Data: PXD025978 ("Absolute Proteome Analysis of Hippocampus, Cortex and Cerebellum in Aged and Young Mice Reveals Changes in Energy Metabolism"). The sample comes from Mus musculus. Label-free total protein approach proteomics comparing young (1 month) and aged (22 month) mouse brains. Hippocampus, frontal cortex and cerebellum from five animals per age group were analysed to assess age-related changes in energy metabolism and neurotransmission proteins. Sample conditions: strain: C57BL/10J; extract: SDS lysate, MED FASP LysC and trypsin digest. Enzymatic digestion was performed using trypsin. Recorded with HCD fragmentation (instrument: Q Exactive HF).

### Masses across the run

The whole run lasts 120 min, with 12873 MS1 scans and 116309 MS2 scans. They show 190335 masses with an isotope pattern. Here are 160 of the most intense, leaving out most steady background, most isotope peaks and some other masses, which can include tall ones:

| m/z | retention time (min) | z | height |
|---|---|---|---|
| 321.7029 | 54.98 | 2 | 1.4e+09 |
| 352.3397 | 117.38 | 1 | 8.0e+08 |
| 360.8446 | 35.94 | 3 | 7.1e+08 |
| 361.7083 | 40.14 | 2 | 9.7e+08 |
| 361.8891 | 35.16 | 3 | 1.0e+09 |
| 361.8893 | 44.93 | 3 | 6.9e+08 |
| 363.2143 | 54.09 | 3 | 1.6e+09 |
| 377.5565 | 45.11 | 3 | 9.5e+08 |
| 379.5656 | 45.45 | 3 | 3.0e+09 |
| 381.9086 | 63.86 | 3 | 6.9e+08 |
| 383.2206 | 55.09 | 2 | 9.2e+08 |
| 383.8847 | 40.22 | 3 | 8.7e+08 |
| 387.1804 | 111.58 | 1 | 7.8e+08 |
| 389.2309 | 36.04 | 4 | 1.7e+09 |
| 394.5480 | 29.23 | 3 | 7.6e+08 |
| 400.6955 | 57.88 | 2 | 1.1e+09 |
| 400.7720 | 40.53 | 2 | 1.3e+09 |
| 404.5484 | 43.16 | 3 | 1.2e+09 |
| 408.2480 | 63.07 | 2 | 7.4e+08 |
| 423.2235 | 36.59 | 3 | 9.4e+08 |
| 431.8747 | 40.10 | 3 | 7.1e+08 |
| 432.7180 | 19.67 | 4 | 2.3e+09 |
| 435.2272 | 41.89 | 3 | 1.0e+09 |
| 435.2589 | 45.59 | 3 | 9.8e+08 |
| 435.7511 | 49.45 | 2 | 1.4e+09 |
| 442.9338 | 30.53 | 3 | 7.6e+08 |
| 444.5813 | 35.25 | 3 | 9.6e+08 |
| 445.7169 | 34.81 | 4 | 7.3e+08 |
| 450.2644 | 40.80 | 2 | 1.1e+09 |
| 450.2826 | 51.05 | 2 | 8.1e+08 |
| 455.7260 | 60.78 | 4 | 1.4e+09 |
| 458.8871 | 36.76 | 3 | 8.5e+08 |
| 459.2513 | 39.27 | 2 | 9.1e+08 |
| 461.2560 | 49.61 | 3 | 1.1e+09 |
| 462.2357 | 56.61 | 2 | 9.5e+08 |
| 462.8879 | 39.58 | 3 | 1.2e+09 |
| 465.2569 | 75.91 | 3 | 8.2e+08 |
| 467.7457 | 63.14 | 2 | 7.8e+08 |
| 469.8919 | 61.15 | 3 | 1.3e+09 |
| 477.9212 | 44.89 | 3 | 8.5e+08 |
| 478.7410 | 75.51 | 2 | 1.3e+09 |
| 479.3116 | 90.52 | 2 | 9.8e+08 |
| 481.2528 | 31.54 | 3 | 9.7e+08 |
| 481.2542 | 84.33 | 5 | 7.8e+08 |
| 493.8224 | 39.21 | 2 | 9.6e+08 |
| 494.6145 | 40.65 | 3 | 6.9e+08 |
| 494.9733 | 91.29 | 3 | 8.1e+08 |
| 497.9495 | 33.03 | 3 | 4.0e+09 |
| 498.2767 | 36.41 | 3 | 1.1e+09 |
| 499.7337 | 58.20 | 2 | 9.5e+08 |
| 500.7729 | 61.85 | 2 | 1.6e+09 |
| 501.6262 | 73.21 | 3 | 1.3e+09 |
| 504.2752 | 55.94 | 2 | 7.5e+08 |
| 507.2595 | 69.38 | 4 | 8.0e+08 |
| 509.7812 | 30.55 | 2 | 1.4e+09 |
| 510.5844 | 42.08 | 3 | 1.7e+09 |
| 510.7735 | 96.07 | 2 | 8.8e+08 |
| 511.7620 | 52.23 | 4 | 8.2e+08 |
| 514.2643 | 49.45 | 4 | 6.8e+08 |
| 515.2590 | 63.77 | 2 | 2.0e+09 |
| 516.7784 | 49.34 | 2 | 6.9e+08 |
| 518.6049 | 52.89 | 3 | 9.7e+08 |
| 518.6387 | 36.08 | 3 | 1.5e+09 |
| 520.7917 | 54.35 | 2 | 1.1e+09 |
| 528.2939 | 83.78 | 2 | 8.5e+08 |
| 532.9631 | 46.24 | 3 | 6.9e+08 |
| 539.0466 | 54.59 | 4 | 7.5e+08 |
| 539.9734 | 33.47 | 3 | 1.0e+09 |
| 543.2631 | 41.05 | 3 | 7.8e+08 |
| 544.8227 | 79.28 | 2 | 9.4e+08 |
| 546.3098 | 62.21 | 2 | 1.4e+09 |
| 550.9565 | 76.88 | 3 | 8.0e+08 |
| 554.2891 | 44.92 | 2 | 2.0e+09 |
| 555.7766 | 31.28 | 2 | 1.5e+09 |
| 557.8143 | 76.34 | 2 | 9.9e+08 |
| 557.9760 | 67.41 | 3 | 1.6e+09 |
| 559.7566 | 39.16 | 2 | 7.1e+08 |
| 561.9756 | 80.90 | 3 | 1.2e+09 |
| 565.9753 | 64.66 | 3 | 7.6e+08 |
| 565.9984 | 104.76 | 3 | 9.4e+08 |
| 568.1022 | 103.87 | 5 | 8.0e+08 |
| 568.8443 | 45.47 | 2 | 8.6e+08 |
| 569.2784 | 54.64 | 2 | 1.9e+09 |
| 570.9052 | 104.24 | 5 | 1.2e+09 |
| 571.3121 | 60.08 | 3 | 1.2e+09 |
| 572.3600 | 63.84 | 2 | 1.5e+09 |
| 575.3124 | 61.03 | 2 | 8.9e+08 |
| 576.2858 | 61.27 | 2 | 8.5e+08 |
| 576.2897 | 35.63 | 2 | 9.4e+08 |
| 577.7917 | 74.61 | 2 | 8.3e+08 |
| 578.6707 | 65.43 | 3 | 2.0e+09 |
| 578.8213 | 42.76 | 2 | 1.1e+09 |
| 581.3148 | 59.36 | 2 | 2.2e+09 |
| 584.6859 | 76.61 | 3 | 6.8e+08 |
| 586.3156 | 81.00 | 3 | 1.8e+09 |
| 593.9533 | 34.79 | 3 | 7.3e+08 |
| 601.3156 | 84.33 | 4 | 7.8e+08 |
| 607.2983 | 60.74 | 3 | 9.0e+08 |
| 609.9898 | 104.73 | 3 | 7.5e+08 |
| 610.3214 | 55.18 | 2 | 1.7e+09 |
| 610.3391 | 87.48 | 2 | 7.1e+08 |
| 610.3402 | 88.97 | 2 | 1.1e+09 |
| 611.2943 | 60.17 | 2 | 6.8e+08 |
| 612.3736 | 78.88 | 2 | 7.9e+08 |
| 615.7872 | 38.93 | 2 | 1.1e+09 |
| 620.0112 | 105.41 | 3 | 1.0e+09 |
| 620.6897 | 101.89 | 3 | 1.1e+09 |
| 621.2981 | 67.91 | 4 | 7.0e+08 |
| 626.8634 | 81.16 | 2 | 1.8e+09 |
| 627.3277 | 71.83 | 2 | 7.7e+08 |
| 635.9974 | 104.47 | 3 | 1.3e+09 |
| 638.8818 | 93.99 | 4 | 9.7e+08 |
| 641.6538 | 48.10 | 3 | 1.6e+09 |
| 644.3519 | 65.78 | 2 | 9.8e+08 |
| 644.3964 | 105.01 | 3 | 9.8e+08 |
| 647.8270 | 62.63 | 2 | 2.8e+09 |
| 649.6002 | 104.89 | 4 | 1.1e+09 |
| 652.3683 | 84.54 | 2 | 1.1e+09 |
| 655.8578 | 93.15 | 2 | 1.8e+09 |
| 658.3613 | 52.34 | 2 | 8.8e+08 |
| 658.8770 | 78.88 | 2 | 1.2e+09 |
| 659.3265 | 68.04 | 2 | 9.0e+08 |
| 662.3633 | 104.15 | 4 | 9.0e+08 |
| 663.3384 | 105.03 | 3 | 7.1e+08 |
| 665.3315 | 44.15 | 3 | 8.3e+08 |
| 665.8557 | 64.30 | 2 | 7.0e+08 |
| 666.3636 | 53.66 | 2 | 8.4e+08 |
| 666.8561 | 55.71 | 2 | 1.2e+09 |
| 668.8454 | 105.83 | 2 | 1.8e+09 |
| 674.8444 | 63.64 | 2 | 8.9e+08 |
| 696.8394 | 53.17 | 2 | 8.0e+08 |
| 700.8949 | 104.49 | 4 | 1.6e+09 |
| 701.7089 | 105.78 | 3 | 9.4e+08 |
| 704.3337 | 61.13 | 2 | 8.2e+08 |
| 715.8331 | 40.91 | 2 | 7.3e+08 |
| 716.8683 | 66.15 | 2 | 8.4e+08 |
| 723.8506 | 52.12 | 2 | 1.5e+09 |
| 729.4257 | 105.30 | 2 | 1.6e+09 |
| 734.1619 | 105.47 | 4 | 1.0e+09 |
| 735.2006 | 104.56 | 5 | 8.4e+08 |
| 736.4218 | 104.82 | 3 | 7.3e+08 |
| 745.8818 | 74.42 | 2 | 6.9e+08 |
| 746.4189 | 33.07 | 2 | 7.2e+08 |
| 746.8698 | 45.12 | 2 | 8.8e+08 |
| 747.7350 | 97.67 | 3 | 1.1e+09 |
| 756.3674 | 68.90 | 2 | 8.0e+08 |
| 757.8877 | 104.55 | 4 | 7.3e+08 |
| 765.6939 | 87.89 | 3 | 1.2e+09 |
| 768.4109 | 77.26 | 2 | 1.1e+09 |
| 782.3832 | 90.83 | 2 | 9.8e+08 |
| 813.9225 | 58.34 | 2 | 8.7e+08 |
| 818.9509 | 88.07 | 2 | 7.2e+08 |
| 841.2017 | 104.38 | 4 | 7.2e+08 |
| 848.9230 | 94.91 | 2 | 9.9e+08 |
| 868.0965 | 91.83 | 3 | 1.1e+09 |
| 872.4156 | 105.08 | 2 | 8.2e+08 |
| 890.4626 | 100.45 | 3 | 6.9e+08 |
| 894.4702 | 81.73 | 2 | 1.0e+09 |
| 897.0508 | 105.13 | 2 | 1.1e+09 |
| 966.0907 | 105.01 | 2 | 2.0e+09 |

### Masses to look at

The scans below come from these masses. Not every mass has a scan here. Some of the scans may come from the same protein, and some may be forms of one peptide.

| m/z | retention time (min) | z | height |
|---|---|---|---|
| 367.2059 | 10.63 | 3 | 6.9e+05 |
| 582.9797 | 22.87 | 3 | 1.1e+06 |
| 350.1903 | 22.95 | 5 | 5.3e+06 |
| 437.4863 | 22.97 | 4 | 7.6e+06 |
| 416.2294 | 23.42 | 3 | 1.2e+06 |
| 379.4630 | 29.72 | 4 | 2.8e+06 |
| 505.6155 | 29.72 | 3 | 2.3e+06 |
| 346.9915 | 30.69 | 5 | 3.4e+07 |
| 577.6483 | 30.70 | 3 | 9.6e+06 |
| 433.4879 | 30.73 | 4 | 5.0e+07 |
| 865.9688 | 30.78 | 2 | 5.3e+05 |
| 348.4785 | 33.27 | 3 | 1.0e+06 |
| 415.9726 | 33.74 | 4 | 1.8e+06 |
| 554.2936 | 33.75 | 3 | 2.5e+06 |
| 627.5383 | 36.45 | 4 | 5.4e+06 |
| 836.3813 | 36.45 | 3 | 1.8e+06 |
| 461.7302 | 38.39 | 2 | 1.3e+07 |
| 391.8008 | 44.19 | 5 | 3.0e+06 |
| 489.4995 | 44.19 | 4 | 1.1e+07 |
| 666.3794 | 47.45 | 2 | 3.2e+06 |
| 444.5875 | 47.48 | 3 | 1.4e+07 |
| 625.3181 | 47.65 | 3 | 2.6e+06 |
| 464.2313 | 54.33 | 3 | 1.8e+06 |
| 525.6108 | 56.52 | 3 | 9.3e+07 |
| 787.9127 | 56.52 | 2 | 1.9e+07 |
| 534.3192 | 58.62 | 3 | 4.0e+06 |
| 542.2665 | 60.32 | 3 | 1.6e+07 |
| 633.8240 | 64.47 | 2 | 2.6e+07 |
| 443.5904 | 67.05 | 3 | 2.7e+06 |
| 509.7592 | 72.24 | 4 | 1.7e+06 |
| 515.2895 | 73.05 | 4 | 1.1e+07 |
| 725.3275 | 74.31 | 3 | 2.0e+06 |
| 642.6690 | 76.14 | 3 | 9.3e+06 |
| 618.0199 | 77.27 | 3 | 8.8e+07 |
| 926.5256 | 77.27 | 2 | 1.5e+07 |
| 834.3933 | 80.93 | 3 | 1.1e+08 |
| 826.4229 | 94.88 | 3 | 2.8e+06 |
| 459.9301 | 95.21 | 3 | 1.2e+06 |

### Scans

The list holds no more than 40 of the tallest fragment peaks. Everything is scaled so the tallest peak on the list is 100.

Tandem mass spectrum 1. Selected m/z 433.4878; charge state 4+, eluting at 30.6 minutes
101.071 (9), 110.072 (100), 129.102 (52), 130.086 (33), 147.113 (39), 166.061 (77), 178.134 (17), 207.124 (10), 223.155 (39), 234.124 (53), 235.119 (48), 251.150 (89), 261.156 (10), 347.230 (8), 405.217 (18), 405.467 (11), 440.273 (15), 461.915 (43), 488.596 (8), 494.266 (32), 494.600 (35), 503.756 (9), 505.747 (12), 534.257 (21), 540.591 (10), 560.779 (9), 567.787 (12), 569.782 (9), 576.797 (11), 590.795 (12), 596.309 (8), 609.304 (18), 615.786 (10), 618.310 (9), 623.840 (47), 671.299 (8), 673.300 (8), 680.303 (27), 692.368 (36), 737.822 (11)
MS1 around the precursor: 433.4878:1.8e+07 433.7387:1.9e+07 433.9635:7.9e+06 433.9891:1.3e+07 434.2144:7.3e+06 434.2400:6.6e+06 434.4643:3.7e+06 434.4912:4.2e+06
Leading candidate: LHPHFSRIMHQTVK (fairly confident)
Fragment ions:
101.071  imm(Q)
110.072  imm(H)
129.102  y1-H2O
130.086  y1-NH3
147.113  y1
207.124  int(HP-CO)
223.155  a2
235.119  int(HP)
251.150  b2
347.230  y3
405.217  y13 4+
405.467  y13 4+ M+1
461.915  y11 3+
494.266  y12 3+
494.600  y12 3+ M+1
623.840  y10 2+
692.368  y11 2+

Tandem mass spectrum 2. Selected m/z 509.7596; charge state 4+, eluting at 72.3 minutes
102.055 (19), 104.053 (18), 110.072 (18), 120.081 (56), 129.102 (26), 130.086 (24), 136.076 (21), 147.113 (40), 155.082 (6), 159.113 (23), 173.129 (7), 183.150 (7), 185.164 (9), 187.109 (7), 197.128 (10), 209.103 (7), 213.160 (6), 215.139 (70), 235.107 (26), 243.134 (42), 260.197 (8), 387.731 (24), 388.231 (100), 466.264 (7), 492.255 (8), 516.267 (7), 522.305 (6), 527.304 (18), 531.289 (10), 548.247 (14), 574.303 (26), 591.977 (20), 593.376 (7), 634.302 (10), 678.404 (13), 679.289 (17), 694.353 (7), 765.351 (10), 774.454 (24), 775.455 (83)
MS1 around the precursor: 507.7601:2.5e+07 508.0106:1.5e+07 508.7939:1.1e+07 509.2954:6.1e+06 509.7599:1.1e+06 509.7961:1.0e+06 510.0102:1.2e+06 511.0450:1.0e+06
Leading candidate: DFERMPLSEASDRELLK (fairly confident)
Fragment ions:
102.055  imm(E)
104.053  imm(M)
120.081  imm(F)
129.102  y1-H2O
130.086  y1-NH3
147.113  y1
235.107  a2
260.197  y2
466.264  y8 2+
548.247  b4
574.303  y10 2+
591.977  y15 3+
679.289  b5

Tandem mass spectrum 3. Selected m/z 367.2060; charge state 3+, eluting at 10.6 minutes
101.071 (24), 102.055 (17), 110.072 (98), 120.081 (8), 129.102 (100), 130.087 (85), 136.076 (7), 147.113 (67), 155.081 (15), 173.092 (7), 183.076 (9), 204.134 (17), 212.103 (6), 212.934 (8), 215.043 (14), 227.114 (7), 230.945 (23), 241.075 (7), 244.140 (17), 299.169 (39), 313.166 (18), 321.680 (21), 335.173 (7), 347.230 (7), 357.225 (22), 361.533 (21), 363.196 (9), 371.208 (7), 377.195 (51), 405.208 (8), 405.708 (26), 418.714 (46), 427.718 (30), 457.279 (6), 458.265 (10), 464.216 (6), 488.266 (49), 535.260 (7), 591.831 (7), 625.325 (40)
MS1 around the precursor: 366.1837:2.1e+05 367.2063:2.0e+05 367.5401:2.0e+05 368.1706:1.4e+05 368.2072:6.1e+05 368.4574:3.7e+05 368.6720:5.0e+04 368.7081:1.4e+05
Leading candidate: SRIMHQTVK (confident)
Fragment ions:
101.071  imm(Q)
110.072  imm(H)
129.102  y1-H2O
130.087  y1-NH3
147.113  y1
227.114  b2-NH3
244.140  b2
313.166  b5 2+
347.230  y3
357.225  b3
361.533  precursor-NH3 3+
363.196  y6-H2O 2+
377.195  b6 2+
418.714  b7-H2O 2+
427.718  b7 2+
457.279  y4-H2O
458.265  y4-NH3
488.266  b4
625.325  b5

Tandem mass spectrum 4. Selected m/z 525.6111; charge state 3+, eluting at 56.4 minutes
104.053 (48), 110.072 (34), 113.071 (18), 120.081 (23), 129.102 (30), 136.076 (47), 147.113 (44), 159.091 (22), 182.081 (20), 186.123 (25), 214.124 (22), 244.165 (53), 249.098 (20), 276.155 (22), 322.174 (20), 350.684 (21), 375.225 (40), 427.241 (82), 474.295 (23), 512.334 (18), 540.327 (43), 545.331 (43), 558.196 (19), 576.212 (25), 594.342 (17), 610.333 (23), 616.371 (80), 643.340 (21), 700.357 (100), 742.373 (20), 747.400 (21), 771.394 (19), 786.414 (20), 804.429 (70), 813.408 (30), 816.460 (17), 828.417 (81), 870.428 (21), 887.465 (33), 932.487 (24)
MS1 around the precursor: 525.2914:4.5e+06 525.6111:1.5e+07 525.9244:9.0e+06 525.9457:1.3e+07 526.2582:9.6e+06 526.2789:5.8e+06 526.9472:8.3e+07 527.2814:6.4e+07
Leading candidate: RAAQLCGAGMAAVVEK (confident)
Fragment ions:
104.053  imm(M)
129.102  y1-H2O
147.113  y1
214.124  b4 2+
276.155  y2
322.174  b6 2+
350.684  b7 2+
375.225  y3
427.241  b4
474.295  y4
512.334  a5
540.327  b5
545.331  y5
616.371  y6
643.340  b6
700.357  b7
747.400  y7
771.394  b8
786.414  y8-H2O
804.429  y8
828.417  b9
932.487  y10

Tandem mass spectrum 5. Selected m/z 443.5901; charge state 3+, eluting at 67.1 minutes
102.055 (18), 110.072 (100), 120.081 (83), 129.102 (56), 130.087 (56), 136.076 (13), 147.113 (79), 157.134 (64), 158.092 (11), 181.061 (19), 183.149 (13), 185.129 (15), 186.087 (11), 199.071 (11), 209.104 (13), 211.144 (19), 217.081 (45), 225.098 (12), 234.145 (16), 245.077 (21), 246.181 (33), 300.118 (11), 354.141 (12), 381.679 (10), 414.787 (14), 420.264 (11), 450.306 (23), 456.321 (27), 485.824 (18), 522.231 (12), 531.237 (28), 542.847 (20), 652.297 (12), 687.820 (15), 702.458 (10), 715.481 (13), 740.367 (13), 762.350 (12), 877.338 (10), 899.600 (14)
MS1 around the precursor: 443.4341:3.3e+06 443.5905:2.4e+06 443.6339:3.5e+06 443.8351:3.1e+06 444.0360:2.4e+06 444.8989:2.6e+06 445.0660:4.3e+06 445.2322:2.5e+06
Leading candidate: DENAALIRVISK (confident)
Fragment ions:
102.055  imm(E)
129.102  y1-H2O
130.087  y1-NH3
147.113  y1
217.081  a2
234.145  y2
245.077  b2
414.787  y7 2+
450.306  y8 2+
485.824  y9 2+
542.847  y10 2+
715.481  y6
899.600  y8

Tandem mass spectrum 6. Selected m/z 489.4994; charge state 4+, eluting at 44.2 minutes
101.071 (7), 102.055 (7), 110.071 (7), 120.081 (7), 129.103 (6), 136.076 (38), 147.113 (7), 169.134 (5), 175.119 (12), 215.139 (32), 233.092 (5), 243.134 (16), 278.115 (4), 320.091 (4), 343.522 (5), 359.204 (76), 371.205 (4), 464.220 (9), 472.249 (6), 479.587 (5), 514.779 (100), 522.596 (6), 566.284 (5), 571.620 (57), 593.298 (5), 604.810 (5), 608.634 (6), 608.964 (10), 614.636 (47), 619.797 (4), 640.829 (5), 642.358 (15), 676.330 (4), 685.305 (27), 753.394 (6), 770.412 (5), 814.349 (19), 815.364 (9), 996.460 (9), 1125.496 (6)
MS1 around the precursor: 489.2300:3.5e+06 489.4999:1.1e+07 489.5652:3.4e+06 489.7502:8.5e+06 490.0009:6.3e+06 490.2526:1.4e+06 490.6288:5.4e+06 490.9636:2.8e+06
Leading candidate: LEFERHDPVDGRISER (confident)
Fragment ions:
102.055  imm(E)
110.071  imm(H)
120.081  imm(F)
175.119  y1
215.139  a2
243.134  b2
343.522  y9 3+
359.204  y6 2+
464.220  b7 2+
479.587  y12 3+
514.779  y9 2+
522.596  y13 3+
571.620  y14 3+
614.636  y15 3+
619.797  b10 2+
Another precursor seems to contribute: YNTDCVQGLTHSK (3+, m/z 489.23): y1 147.113, b2 278.115, y3 371.205, y4 472.249, y6 642.358, y7 770.412

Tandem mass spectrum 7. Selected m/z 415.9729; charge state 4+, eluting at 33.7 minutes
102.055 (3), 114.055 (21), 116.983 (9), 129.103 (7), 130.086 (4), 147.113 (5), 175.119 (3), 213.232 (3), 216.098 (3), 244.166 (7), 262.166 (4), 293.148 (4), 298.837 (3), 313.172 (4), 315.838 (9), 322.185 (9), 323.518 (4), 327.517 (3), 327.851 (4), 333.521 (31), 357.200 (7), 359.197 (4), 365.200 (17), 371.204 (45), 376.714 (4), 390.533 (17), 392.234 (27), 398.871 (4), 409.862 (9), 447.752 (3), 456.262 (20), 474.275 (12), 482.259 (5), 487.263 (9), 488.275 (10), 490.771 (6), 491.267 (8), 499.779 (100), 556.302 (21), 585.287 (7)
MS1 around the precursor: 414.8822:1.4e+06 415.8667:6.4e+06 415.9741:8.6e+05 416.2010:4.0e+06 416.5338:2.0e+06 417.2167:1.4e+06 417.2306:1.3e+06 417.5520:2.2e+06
Leading candidate: TRTIRSPYTPDEPK (fairly confident)
Fragment ions:
102.055  imm(E)
129.103  y1-H2O
130.086  y1-NH3
147.113  y1
244.166  y2
293.148  y5 2+
488.275  b8 2+
585.287  y5

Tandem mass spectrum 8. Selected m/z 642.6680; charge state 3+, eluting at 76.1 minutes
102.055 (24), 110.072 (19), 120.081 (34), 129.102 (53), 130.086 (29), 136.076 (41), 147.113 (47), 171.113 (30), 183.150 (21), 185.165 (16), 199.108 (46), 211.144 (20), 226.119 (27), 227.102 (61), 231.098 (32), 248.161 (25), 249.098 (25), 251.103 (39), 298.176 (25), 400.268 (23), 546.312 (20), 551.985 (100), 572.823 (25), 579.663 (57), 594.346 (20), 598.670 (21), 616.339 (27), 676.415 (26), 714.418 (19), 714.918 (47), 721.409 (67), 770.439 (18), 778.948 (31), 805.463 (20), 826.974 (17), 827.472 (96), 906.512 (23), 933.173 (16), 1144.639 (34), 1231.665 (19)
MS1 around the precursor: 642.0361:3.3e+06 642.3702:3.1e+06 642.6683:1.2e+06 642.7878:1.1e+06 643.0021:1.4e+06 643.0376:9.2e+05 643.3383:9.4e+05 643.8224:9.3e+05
Leading candidate: EEPEPLSPELEYIPRK (fairly confident)
Fragment ions:
102.055  a1
129.102  y1-H2O
130.086  y1-NH3
136.076  imm(Y)
147.113  y1
231.098  a2
298.176  int(PLS)
400.268  y3
572.823  y9 2+
616.339  y10 2+
676.415  y5
721.409  y12 2+
805.463  y6
1144.639  y9
1231.665  y10

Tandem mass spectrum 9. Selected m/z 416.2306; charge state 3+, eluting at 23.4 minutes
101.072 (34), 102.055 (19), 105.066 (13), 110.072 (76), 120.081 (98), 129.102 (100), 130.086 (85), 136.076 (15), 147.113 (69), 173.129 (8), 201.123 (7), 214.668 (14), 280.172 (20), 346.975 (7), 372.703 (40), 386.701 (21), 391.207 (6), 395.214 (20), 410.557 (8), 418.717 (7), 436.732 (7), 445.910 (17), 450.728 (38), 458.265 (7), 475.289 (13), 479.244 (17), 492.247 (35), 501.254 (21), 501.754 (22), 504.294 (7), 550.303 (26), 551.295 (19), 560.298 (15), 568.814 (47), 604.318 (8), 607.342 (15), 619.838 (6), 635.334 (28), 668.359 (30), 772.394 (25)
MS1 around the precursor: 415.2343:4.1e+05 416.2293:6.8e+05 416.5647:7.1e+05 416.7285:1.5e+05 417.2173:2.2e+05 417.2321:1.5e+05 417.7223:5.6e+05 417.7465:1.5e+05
Against scan 3, the neutral mass is about 147.07 Da heavier. Recurring here: that scan's y1. Moved by the same mass, divided by the ion's charge: scan 3's b2 to 391.207 (b3 here), b3 to 504.294 (b4 here), b4 to 635.334 (b5 here), b5 to 772.394 (b6 here), b5 2+ to 386.701 (b6 2+ here).
Leading candidate: FSRIMHQTVK (confident)
Fragment ions:
101.072  imm(Q)
110.072  imm(H)
120.081  imm(F)
129.102  y1-H2O
130.086  y1-NH3
147.113  y1
173.129  int(TV-CO)
201.123  int(TV)
386.701  b6 2+
391.207  b3
410.557  precursor-NH3 3+
450.728  b7 2+
458.265  y4-NH3
475.289  y4
492.247  b8-H2O 2+
501.254  b8 2+
501.754  b8 2+ M+1
504.294  b4
550.303  y9 2+
607.342  a5
635.334  b5
772.394  b6

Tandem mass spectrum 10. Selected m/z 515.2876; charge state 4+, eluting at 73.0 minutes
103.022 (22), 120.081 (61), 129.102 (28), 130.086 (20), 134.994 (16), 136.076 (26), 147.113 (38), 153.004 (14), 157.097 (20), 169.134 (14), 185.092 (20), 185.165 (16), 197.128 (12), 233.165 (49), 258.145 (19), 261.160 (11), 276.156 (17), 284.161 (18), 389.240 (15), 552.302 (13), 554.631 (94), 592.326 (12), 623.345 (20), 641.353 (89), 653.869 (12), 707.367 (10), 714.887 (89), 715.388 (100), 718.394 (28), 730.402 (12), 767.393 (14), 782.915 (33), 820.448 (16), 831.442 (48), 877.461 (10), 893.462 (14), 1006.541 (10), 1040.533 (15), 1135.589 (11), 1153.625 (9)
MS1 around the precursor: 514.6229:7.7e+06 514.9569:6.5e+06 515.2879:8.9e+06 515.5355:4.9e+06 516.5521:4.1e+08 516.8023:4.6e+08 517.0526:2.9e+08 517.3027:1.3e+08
Leading candidate: SPVLPEEAPFSRRFGLQK (fairly confident)
Fragment ions:
120.081  imm(F)
129.102  y1-H2O
130.086  y1-NH3
147.113  y1
157.097  a2
169.134  int(PV-CO)
185.092  b2
197.128  int(PV)
258.145  y2-NH3
284.161  b3
554.631  y14 3+
592.326  y15 3+
623.345  b6
653.869  y11 2+
718.394  y12 2+
782.915  y13 2+
831.442  y14 2+

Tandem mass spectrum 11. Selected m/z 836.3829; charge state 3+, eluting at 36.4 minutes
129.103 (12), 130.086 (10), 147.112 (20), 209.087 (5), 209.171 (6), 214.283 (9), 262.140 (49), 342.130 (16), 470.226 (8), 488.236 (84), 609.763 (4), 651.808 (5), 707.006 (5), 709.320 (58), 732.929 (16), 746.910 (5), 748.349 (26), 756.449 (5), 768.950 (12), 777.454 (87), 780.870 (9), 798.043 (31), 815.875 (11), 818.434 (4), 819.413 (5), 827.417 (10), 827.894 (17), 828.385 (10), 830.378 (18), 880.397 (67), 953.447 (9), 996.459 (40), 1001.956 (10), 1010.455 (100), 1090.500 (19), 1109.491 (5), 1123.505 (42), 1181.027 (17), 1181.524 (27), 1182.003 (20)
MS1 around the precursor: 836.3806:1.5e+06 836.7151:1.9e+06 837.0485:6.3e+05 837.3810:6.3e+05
Leading candidate: DSGEVSSREGRAADAAAEPYPEDK (fairly confident)
Fragment ions:
129.103  y1-H2O
130.086  y1-NH3
147.112  y1
262.140  y2
342.130  int(PED)
470.226  y4-H2O
488.236  y4
651.808  b13 2+
709.320  b14 2+
748.349  y6
780.870  y15 2+
798.043  y23 3+
815.875  b17 2+
830.378  precursor-H2O 3+
880.397  b18 2+
1010.455  b20 2+
1090.500  y10
1123.505  b22 2+
1181.027  b23 2+
1181.524  b23 2+ M+1

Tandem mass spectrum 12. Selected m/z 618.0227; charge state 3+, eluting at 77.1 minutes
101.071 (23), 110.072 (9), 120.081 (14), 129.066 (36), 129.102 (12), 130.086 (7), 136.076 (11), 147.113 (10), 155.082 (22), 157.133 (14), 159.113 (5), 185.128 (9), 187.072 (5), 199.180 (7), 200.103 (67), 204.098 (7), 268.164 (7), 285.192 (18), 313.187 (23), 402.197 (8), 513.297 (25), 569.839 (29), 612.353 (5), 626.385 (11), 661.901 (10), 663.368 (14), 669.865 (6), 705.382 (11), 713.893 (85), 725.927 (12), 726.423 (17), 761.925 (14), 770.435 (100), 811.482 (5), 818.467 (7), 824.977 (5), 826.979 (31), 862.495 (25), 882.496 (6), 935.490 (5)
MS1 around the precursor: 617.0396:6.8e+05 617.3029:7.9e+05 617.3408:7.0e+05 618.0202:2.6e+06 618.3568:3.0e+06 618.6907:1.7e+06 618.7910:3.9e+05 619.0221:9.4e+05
Leading candidate: GAALITAVGVRLRGDPTNA (fairly confident)
Fragment ions:
101.071  a2
129.066  b2
157.133  int(AL-CO)
185.128  int(AL)
187.072  y2-NH3
200.103  b3
204.098  y2
285.192  a4
313.187  b4
402.197  y4
663.368  y13 2+
705.382  y14-NH3 2+
713.893  y14 2+
725.927  b15 2+
726.423  b15 2+ M+1
761.925  y15-NH3 2+
770.435  y15 2+
818.467  y16-NH3 2+
824.977  b17 2+
826.979  y16 2+
862.495  y17 2+

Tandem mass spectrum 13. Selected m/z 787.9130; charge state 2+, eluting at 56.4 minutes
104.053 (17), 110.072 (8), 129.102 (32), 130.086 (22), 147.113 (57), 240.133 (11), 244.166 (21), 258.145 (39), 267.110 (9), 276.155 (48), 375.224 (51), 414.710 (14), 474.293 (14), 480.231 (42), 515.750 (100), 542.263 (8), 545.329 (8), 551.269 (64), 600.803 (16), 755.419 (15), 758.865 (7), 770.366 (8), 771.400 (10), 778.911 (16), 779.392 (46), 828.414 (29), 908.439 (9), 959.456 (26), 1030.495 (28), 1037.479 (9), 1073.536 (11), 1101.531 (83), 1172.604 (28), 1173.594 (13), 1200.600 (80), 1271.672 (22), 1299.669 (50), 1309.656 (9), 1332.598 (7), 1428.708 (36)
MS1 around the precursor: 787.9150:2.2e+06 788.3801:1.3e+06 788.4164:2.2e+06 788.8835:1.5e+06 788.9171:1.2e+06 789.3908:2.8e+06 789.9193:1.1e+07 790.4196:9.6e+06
The same neutral mass as scan 4, in a different charge state and at about the same time. The peaks in common include scan 4's b8, b9, y1, y2, y3, y4 and y5.
Leading candidate: RAAQLCGAGMAAVVEK (confident)
Fragment ions:
104.053  imm(M)
129.102  y1-H2O
130.086  y1-NH3
147.113  y1
258.145  y2-H2O
276.155  y2
375.224  y3
414.710  b9 2+
474.293  y4
480.231  b10 2+
515.750  b11 2+
542.263  b12-H2O 2+
545.329  y5
551.269  b12 2+
600.803  b13 2+
771.400  b8
778.911  precursor-H2O 2+
779.392  precursor-NH3 2+
828.414  b9
959.456  b10
1030.495  b11
1073.536  a12
1101.531  b12
1172.604  a13
1200.600  b13
1271.672  a14
1299.669  b14
1428.708  b15

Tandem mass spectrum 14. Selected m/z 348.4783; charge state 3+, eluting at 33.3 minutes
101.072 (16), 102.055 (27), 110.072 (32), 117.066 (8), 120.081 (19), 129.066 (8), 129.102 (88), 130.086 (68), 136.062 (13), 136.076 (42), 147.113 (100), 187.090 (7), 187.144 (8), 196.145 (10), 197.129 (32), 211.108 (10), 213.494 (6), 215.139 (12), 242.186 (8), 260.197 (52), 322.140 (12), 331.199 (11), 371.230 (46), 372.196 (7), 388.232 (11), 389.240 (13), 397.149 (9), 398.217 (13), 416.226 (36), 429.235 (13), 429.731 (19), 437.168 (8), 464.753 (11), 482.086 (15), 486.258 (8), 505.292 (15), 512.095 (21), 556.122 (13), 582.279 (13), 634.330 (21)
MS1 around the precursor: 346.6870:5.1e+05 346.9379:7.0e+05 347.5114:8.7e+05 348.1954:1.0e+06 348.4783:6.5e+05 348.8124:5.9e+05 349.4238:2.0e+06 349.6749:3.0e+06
Leading candidate: unidentified

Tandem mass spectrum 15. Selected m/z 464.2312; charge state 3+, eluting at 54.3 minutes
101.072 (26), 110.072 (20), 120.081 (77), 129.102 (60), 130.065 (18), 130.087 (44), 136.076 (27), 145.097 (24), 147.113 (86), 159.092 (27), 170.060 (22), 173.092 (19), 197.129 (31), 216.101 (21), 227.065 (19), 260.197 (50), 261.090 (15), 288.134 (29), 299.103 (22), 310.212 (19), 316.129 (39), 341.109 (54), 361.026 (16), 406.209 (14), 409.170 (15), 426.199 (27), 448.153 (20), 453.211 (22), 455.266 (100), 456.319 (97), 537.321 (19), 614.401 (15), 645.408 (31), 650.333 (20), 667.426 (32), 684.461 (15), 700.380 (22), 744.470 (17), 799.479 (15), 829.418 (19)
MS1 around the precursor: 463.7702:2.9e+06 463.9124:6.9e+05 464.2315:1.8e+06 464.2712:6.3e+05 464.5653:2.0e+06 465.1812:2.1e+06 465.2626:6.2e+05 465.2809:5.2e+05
Leading candidate: NNFSVEYSFRK (fairly confident)
Fragment ions:
120.081  imm(F)
129.102  y1-H2O
130.087  y1-NH3
136.076  imm(Y)
147.113  y1
406.209  y6-H2O 2+
537.321  y4
700.380  y5
829.418  y6

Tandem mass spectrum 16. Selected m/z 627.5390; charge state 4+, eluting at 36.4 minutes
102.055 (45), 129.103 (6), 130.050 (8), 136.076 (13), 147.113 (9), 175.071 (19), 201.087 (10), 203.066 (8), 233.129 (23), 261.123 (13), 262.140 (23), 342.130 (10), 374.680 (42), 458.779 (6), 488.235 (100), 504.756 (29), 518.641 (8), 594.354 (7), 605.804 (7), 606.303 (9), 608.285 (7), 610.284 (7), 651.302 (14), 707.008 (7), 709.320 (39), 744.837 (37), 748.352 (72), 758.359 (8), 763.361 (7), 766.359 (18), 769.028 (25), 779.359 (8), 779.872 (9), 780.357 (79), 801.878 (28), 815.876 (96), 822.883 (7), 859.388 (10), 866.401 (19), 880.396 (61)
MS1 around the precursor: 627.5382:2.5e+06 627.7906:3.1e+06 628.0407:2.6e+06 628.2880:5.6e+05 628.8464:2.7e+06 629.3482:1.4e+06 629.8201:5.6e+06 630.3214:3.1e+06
The same neutral mass as scan 11, in a different charge state and at about the same time. Recurring here: that scan's b14 2+, b17 2+, b18 2+, y1, y2, y4 and y6.
Leading candidate: DSGEVSSREGRAADAAAEPYPEDK (fairly confident)
Fragment ions:
102.055  imm(E)
129.103  y1-H2O
136.076  imm(Y)
147.113  y1
175.071  a2
201.087  int(AE)
203.066  b2
233.129  int(PY-CO)
261.123  int(PY)
262.140  y2
342.130  int(PED)
374.680  y6 2+
488.235  y4
651.302  y5
707.008  y20 3+
709.320  b14 2+
744.837  b15 2+
748.352  y6
769.028  y22 3+
780.357  b16 2+
815.876  b17 2+
859.388  y7-H2O
880.396  b18 2+

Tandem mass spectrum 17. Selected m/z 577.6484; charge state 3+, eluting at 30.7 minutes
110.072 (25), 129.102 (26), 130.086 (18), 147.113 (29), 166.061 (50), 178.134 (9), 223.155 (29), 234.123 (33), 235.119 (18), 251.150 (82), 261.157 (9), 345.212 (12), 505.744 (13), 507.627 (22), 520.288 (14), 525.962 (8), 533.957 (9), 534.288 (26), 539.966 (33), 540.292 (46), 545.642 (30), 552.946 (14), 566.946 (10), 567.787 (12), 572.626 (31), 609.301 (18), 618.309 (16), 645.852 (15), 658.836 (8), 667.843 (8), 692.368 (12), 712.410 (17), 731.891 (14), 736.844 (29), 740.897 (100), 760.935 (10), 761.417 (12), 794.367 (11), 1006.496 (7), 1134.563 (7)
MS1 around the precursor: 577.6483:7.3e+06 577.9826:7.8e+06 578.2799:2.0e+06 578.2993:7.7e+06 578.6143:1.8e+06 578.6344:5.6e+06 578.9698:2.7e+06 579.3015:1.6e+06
Same neutral mass as scan 1, at another charge and at about the same time. The peaks in common include that scan's b2, y1 and y11 2+.
Leading candidate: LHPHFSRIMHQTVK (tentative)
Fragment ions:
110.072  imm(H)
129.102  y1-H2O
130.086  y1-NH3
147.113  y1
223.155  a2
251.150  b2
692.368  y11 2+
731.891  y12-H2O 2+
740.897  y12 2+

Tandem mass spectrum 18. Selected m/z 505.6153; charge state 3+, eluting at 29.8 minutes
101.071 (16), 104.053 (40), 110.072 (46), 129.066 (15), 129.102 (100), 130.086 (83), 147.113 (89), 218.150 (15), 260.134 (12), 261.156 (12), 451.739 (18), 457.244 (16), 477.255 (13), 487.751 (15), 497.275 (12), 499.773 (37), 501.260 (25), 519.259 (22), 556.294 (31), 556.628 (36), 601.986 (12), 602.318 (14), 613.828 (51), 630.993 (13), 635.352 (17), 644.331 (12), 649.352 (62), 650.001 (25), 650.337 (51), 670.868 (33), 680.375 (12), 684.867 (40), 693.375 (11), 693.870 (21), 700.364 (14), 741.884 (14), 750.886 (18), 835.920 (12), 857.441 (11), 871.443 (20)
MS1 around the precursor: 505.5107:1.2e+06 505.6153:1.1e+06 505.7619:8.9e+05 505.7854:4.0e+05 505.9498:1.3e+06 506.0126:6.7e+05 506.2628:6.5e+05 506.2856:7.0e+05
Leading candidate: AEITRRGVDVEAAK (fairly confident)
Fragment ions:
129.102  y1-H2O
130.086  y1-NH3
147.113  y1
218.150  y2
499.773  b9 2+
613.828  b11 2+
649.352  b12 2+
684.867  b13 2+

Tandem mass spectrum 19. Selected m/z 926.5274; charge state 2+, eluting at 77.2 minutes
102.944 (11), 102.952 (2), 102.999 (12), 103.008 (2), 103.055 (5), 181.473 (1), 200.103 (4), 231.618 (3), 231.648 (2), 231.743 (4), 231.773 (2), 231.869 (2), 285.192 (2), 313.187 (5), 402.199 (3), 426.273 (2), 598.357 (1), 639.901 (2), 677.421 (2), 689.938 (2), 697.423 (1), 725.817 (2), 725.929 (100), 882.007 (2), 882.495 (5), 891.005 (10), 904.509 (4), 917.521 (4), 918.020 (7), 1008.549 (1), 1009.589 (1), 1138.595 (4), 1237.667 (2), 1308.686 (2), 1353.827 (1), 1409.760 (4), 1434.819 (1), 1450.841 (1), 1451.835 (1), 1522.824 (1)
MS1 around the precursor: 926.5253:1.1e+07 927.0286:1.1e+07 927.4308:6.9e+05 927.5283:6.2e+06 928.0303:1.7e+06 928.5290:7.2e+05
The same neutral mass as scan 12, at another charge and at about the same time. The peaks in common include scan 12's b3, b4, b15 2+ and y4.
Leading candidate: GAALITAVGVRLRGDPTNA (fairly confident)
Fragment ions:
200.103  b3
285.192  a4
313.187  b4
402.199  y4
426.273  b5
598.357  b7
639.901  b13 2+
697.423  b8
725.929  b15 2+
882.007  b18 2+
917.521  precursor-H2O 2+
918.020  precursor-NH3 2+
1138.595  y11-NH3
1237.667  y12-NH3
1308.686  y13-NH3
1409.760  y14-NH3
1450.841  b15
1451.835  b15 M+1
1522.824  y15-NH3

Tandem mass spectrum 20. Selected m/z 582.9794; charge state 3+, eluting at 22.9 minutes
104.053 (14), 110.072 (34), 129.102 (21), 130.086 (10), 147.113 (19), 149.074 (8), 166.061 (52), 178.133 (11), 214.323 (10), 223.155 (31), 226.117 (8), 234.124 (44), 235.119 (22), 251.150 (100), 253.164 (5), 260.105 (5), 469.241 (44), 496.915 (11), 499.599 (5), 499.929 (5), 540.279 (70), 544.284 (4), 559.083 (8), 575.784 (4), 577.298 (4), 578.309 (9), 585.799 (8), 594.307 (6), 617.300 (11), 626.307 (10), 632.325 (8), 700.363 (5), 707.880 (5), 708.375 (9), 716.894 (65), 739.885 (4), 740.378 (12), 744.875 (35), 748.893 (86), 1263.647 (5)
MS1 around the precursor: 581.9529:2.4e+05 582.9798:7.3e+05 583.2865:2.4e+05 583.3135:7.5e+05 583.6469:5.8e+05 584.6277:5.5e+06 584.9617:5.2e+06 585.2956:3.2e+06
Compared with scan 1, this peptide measures about 15.99 Da heavier. Recurring here: that scan's b2 and y1. Moved by the same mass, divided by the ion's charge: scan 1's y11 2+ to 700.363, y12 3+ to 499.599.
Leading candidate: LHPHFSRIM(ox)HQTVK (fairly confident)
Fragment ions:
104.053  imm(M)
110.072  imm(H)
129.102  y1-H2O
130.086  y1-NH3
147.113  y1
223.155  a2
251.150  b2
499.599  y12 3+
499.929  y12 3+ M+1
577.298  precursor-NH3 3+
632.325  b5
700.363  y11 2+
716.894  y12-CH4SO 2+
739.885  y12-H2O 2+
740.378  y12-NH3 2+
748.893  y12 2+

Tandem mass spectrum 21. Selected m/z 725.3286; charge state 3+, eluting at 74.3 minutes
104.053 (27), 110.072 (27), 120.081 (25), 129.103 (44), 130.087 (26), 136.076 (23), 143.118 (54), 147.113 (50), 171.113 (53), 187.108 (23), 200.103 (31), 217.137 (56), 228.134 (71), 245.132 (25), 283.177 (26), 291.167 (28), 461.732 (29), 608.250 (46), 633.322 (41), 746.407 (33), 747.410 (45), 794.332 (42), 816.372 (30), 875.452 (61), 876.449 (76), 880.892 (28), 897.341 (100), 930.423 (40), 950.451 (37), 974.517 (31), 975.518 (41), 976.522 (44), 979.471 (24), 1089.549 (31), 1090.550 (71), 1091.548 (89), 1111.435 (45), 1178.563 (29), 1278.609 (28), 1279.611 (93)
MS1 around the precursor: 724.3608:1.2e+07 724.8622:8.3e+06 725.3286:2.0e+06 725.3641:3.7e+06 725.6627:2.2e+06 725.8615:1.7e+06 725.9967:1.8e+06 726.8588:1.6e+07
Leading candidate: AQQMHTGPVLDVCWSDDGSK (fairly confident)
Fragment ions:
104.053  imm(M)
110.072  imm(H)
129.103  y1-H2O
130.087  y1-NH3
147.113  y1
200.103  b2
291.167  y3
608.250  y6
794.332  y7
897.341  y8
950.451  b9
1111.435  y10
1178.563  b11
Another precursor seems to contribute: VAGMDVELTVEER (2+, m/z 724.36): b2 171.113, b3 228.134, y5 633.322, y6 746.407, y7 875.452, y8 974.517, y9 1089.549

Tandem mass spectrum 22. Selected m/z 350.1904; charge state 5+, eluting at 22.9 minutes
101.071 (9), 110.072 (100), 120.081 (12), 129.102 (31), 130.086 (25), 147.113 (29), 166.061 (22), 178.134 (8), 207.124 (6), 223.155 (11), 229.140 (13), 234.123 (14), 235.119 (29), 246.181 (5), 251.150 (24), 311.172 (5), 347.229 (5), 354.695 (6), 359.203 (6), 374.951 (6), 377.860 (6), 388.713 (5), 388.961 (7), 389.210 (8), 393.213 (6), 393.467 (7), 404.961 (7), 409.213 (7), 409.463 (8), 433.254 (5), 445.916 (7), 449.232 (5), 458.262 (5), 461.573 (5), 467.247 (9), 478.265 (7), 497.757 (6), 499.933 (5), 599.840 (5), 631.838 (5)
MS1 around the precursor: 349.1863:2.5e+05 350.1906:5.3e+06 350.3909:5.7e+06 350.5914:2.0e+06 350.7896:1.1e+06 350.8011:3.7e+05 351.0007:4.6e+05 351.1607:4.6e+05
Compared with scan 1, this peptide measures about 15.99 Da heavier. Recurring here: that scan's b2, y1 and y3. Shifted by that mass, divided by the ion's charge: that scan's y10 2+ to 631.838, y11 3+ to 467.247.
Leading candidate: LHPHFSRIM(ox)HQTVK (fairly confident)
Fragment ions:
101.071  imm(Q)
110.072  imm(H)
120.081  imm(F)
129.102  y1-H2O
130.086  y1-NH3
147.113  y1
207.124  int(HP-CO)
223.155  a2
229.140  y4-H2O 2+
235.119  int(HP)
246.181  y2
251.150  b2
347.229  y3
458.262  y4-NH3
467.247  y11 3+
599.840  y10-CH4SO 2+
631.838  y10 2+

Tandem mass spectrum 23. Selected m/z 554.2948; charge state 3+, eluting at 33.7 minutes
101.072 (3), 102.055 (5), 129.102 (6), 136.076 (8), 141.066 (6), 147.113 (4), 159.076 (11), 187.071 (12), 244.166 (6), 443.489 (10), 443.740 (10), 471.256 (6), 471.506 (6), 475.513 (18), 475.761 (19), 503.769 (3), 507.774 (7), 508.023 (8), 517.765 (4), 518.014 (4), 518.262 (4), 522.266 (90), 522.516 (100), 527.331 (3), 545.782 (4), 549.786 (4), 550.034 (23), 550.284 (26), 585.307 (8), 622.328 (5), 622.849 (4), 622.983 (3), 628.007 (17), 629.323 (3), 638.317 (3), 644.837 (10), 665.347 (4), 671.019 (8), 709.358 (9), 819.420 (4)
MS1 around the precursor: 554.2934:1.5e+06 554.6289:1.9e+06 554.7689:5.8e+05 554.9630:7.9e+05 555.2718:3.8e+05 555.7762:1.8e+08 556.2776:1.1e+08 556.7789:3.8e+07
Leading candidate: TRTIRSPYTPDEPK (tentative)
Fragment ions:
102.055  imm(E)
129.102  y1-H2O
136.076  imm(Y)
147.113  y1
244.166  y2
644.837  b11 2+
709.358  b12 2+

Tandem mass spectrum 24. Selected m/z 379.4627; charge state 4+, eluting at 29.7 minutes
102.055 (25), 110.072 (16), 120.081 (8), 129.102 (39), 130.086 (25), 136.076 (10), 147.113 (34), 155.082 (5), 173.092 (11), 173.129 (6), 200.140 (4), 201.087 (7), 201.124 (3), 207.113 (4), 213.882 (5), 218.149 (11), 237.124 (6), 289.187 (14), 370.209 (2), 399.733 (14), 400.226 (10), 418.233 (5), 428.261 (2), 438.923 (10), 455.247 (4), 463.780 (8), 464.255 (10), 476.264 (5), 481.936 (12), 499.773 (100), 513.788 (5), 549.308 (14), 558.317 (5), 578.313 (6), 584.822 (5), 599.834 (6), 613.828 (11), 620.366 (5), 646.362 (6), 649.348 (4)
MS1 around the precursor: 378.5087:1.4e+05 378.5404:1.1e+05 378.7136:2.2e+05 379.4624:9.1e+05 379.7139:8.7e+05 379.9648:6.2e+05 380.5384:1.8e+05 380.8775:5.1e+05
The same neutral mass as scan 18, at another charge and at about the same time. Shared peaks include that scan's b9 2+, b11 2+, b12 2+, y1 and y2.
Leading candidate: AEITRRGVDVEAAK (confident)
Fragment ions:
102.055  imm(E)
129.102  y1-H2O
130.086  y1-NH3
147.113  y1
173.092  a2
200.140  y2-H2O
201.087  b2
201.124  y2-NH3
218.149  y2
289.187  y3
418.233  y4
438.923  y12 3+
481.936  y13 3+
499.773  b9 2+
549.308  b10 2+
613.828  b11 2+
649.348  b12 2+

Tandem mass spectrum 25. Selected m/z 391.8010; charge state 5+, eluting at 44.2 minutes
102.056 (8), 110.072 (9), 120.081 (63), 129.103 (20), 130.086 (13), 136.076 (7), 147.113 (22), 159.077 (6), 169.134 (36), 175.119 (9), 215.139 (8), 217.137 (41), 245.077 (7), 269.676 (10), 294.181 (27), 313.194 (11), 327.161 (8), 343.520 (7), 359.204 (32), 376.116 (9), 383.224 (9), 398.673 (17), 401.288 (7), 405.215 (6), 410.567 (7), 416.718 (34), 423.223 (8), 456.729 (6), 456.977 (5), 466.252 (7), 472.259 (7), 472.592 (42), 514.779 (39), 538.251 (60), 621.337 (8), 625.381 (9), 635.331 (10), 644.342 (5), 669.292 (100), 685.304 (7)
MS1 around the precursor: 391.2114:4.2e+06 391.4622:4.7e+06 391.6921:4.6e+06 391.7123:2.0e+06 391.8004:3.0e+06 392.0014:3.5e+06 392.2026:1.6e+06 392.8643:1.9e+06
The same neutral mass as scan 6, in a different charge state and at about the same time. The peaks in common include scan 6's y1, y6 2+, y9 2+ and y9 3+.
Leading candidate: LEFERHDPVDGRISER (fairly confident)
Fragment ions:
102.056  imm(E)
110.072  imm(H)
120.081  imm(F)
175.119  y1
215.139  a2
343.520  y9 3+
359.204  y6 2+
416.718  y7 2+
466.252  y8 2+
514.779  y9 2+

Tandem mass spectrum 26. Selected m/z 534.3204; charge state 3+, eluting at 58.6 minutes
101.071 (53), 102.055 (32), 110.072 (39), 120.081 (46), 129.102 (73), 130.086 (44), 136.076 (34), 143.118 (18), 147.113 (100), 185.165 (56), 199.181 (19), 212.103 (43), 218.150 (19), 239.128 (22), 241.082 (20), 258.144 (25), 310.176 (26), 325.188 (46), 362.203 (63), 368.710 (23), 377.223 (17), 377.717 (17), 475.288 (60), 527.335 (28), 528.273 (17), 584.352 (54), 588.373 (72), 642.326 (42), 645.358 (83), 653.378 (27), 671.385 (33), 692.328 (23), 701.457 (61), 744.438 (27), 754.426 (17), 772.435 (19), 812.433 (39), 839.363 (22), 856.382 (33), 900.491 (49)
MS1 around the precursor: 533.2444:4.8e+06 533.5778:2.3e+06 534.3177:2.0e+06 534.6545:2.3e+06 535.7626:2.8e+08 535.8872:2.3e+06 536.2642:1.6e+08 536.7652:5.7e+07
Leading candidate: IRSAVGSTQLLLSQK (confident)
Fragment ions:
101.071  imm(Q)
129.102  y1-H2O
130.086  y1-NH3
147.113  y1
258.144  y2-NH3
362.203  y3
377.717  b8-H2O 2+
475.288  y4
527.335  b5
584.352  b6
588.373  y5
653.378  b7-H2O
671.385  b7
701.457  y6
744.438  y14 2+
754.426  b8-H2O
772.435  b8
900.491  b9

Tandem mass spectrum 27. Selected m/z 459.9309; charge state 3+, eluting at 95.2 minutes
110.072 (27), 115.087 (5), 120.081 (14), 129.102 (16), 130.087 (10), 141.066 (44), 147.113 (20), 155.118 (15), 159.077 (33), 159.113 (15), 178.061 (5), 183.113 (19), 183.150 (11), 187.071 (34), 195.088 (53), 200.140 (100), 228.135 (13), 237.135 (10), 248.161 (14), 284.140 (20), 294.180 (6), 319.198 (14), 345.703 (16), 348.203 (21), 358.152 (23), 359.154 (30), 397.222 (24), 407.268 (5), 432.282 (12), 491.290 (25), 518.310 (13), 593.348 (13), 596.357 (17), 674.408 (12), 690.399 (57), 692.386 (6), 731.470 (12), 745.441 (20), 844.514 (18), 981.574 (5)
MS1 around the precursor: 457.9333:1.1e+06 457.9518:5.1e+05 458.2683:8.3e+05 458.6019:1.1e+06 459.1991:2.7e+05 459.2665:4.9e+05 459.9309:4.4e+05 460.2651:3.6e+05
Leading candidate: ADPLHVALEIATK (confident)
Fragment ions:
110.072  imm(H)
129.102  y1-H2O
130.087  y1-NH3
147.113  y1
159.077  a2
187.071  b2
248.161  y2
319.198  y3
348.203  int(PLH)
432.282  y4
491.290  y9 2+
518.310  int(PLHVA)
596.357  y11 2+
674.408  y6
745.441  y7
844.514  y8
981.574  y9

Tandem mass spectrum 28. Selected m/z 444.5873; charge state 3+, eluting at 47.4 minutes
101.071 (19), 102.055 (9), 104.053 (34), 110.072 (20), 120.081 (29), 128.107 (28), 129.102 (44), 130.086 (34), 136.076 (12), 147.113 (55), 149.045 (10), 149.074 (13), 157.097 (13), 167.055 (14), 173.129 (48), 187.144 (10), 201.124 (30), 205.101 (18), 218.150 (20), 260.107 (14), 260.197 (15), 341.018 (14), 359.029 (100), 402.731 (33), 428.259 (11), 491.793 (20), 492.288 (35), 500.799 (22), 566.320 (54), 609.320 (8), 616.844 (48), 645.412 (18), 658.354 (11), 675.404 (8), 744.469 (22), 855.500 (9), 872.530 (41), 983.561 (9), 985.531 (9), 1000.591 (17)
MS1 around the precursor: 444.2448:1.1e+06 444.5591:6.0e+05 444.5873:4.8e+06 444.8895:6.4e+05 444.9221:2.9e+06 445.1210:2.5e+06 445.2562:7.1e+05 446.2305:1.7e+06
Leading candidate: VTMQQVARTVAK (confident)
Fragment ions:
101.071  imm(Q)
104.053  imm(M)
129.102  y1-H2O
130.086  y1-NH3
147.113  y1
173.129  a2
201.124  b2
218.150  y2
260.107  int(MQ)
428.259  y8-NH3 2+
491.793  y9-H2O 2+
492.288  y9-NH3 2+
500.799  y9 2+
566.320  y10 2+
616.844  y11 2+
645.412  y6
744.469  y7
855.500  y8-NH3
872.530  y8
983.561  y9-NH3
1000.591  y9

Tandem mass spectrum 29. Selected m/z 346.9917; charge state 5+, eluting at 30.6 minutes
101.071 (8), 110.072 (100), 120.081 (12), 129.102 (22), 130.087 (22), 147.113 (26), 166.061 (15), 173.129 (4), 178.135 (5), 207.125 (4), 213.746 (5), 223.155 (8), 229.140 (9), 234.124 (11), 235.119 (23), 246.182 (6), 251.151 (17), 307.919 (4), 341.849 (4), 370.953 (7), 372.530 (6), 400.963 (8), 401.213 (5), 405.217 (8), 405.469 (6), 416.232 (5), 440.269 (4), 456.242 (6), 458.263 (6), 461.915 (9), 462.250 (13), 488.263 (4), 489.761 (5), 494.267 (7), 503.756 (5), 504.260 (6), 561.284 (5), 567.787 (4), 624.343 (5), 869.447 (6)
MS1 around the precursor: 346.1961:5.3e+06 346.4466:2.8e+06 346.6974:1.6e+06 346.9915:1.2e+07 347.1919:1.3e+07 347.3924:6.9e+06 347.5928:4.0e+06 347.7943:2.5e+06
The same neutral mass as scan 1, in a different charge state and at about the same time. Recurring here: that scan's b2, y1, y11 3+ and y12 3+.
Leading candidate: LHPHFSRIMHQTVK (fairly confident)
Fragment ions:
101.071  imm(Q)
110.072  imm(H)
120.081  imm(F)
129.102  y1-H2O
130.087  y1-NH3
147.113  y1
207.125  int(HP-CO)
223.155  a2
229.140  y4-H2O 2+
235.119  int(HP)
246.182  y2
251.151  b2
416.232  y10 3+
458.263  y4-NH3
461.915  y11 3+
462.250  y11 3+ M+1
488.263  int(SRIM)
494.267  y12 3+

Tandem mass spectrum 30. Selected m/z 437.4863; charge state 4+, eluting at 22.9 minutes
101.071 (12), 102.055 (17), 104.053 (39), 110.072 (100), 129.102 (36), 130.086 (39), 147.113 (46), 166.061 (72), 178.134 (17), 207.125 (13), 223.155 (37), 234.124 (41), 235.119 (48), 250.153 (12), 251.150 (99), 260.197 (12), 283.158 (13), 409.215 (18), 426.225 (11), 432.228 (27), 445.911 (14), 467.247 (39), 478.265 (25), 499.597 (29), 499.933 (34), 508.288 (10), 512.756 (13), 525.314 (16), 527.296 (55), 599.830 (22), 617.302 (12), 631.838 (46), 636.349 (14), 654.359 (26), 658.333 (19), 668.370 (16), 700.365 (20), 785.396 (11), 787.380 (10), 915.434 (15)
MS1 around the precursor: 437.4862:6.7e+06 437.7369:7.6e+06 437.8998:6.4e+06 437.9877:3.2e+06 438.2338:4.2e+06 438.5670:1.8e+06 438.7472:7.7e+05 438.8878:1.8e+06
Same neutral mass as scan 20, in a different charge state and at about the same time. Recurring here: scan 20's b2, y1, y11 2+ and y12 3+.
Leading candidate: LHPHFSRIM(ox)HQTVK (fairly confident)
Fragment ions:
101.071  imm(Q)
104.053  imm(M)
110.072  imm(H)
129.102  y1-H2O
130.086  y1-NH3
147.113  y1
207.125  int(HP-CO)
223.155  a2
235.119  int(HP)
251.150  b2
409.215  y13 4+
467.247  y11 3+
499.597  y12 3+
499.933  y12 3+ M+1
631.838  y10 2+
668.370  y11-CH4SO 2+
700.365  y11 2+
Another precursor seems to contribute: LREQMEQHLK (3+, m/z 437.90): y2 260.197, y4 525.314, b4 527.296, y5 654.359, b5 658.333, y6 785.396, b6 787.380, b7 915.434

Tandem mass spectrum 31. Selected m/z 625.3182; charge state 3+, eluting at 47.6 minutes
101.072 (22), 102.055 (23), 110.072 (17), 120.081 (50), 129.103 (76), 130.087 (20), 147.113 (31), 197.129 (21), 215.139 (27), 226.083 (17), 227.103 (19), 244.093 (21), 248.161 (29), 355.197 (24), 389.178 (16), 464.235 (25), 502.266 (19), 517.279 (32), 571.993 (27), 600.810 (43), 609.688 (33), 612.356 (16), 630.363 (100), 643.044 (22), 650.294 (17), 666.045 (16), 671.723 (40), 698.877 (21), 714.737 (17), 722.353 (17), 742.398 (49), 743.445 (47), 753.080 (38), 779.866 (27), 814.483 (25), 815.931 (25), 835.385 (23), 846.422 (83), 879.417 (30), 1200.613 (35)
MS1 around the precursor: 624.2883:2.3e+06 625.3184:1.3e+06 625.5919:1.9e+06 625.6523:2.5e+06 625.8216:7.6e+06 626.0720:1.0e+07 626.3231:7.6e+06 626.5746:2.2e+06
Leading candidate: no reliable match
Some peaks fit a peptide that may have been co-isolated: KPYQLIAQDNEPEKPVADSETK (4+, m/z 625.82): y1 147.113, y2 248.161, y4 464.235, b4 517.279, b5 630.363, b6 743.445, b7 814.483, y8 846.422, y11 1200.613

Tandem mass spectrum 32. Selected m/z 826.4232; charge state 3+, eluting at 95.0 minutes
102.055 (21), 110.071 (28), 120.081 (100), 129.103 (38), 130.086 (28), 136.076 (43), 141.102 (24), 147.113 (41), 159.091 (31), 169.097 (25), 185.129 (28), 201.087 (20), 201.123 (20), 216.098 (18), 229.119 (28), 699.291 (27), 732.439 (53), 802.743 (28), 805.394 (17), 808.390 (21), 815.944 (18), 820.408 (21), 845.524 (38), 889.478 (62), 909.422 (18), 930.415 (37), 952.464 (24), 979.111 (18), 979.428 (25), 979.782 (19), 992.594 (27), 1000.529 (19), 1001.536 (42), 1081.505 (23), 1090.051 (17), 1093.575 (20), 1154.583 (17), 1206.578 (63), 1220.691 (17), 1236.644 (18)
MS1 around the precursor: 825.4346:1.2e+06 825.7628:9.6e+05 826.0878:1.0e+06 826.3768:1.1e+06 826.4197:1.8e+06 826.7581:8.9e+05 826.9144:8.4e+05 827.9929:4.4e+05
Leading candidate: APEGESQPMTEVDLFISTQRIK via the M+1 peak (fairly confident)
Fragment ions:
102.055  imm(E)
120.081  imm(F)
129.103  y1-H2O
130.086  y1-NH3
141.102  a2
147.113  y1
169.097  b2
201.123  int(IS)
216.098  int(SQ)
229.119  int(EV)
699.291  b7
732.439  y6
820.408  precursor-NH3 3+
845.524  y7
889.478  y15 2+
992.594  y8
1090.051  y19 2+
1154.583  y20 2+
1220.691  y10

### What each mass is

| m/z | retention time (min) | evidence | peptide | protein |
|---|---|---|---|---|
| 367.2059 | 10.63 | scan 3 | SRIMHQTVK | Hk1 |
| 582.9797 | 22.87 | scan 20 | LHPHFSRIM(ox)HQTVK | Hk1 |
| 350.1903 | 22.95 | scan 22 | LHPHFSRIM(ox)HQTVK | Hk1 |
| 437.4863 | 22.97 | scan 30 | LHPHFSRIM(ox)HQTVK | Hk1 |
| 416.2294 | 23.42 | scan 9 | FSRIMHQTVK | Hk1 |
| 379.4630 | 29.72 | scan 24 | AEITRRGVDVEAAK | Ppp1r12c |
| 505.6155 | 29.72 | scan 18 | AEITRRGVDVEAAK | Ppp1r12c |
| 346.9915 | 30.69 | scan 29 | LHPHFSRIMHQTVK | Hk1 |
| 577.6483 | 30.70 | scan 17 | LHPHFSRIMHQTVK (uncertain) | Hk1, if the peptide is right |
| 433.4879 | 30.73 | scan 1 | LHPHFSRIMHQTVK | Hk1 |
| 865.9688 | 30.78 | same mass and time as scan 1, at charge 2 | LHPHFSRIMHQTVK | Hk1 |
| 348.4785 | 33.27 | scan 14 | unassigned | - |
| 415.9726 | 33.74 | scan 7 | TRTIRSPYTPDEPK | Apba1 |
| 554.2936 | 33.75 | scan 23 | TRTIRSPYTPDEPK (uncertain) | Apba1, if the peptide is right |
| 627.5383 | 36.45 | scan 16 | DSGEVSSREGRAADAAAEPYPEDK | Micu1 |
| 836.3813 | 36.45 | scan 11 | DSGEVSSREGRAADAAAEPYPEDK | Micu1 |
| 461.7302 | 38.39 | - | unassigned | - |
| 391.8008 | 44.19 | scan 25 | LEFERHDPVDGRISER | Micu1 |
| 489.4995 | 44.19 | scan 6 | LEFERHDPVDGRISER | Micu1 |
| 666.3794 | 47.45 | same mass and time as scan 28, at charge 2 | VTMQQVARTVAK | Micu1 |
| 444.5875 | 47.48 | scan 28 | VTMQQVARTVAK | Micu1 |
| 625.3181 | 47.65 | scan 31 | unassigned | - |
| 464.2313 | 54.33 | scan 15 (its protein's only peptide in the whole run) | NNFSVEYSFRK | Lingo3 (rests on one peptide) |
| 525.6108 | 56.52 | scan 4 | RAAQLCGAGMAAVVEK | Hk1 |
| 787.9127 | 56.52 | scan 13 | RAAQLCGAGMAAVVEK | Hk1 |
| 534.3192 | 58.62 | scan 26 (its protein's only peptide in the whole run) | IRSAVGSTQLLLSQK | Dlgap3 (rests on one peptide) |
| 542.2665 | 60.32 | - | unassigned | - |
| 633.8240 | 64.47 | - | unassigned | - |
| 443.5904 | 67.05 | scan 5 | DENAALIRVISK | Ppp1r12c |
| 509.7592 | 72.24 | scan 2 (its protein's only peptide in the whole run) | DFERMPLSEASDRELLK | Gfm2 (rests on one peptide) |
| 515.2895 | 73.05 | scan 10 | SPVLPEEAPFSRRFGLQK | Ppp1r12c |
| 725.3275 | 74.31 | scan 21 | AQQMHTGPVLDVCWSDDGSK | Rae1 |
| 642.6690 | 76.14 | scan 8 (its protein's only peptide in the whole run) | EEPEPLSPELEYIPRK | Pnkd (rests on one peptide) |
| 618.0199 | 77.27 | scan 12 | GAALITAVGVRLRGDPTNA | Hk1 |
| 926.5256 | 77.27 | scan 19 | GAALITAVGVRLRGDPTNA | Hk1 |
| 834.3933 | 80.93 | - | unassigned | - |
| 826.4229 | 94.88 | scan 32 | APEGESQPMTEVDLFISTQRIK via the M+1 peak | Apba1 |
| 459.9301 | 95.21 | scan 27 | ADPLHVALEIATK | Arhgap39 |

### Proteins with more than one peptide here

- Scans 1, 3, 4, 9, 12, 13, 19, 20, 22, 29 and 30: 5 peptides of Hexokinase-1 (Hk1, P17710). These scans cover residues 885-900, 923-936 and 956-974 of its 974 residues. Scan 17 may belong here too.
- Scans 5, 10, 18 and 24: 3 peptides of Protein phosphatase 1 regulatory subunit 12C (Ppp1r12c, Q3UMT1). These scans cover residues 189-202, 411-428 and 768-779 of its 782 residues.
- Scans 6, 11, 16, 25 and 28: 3 peptides of Calcium uptake protein 1, mitochondrial (Micu1, Q8VCX5). These scans cover residues 78-101, 312-327 and 396-407 of its 477 residues.
- Scans 7 and 32: 2 peptides of Amyloid-beta A4 precursor protein-binding family A member 1 (Apba1, B2RUJ5). These scans cover residues 367-380 and 511-532 of its 842 residues. Scan 23 may belong here too.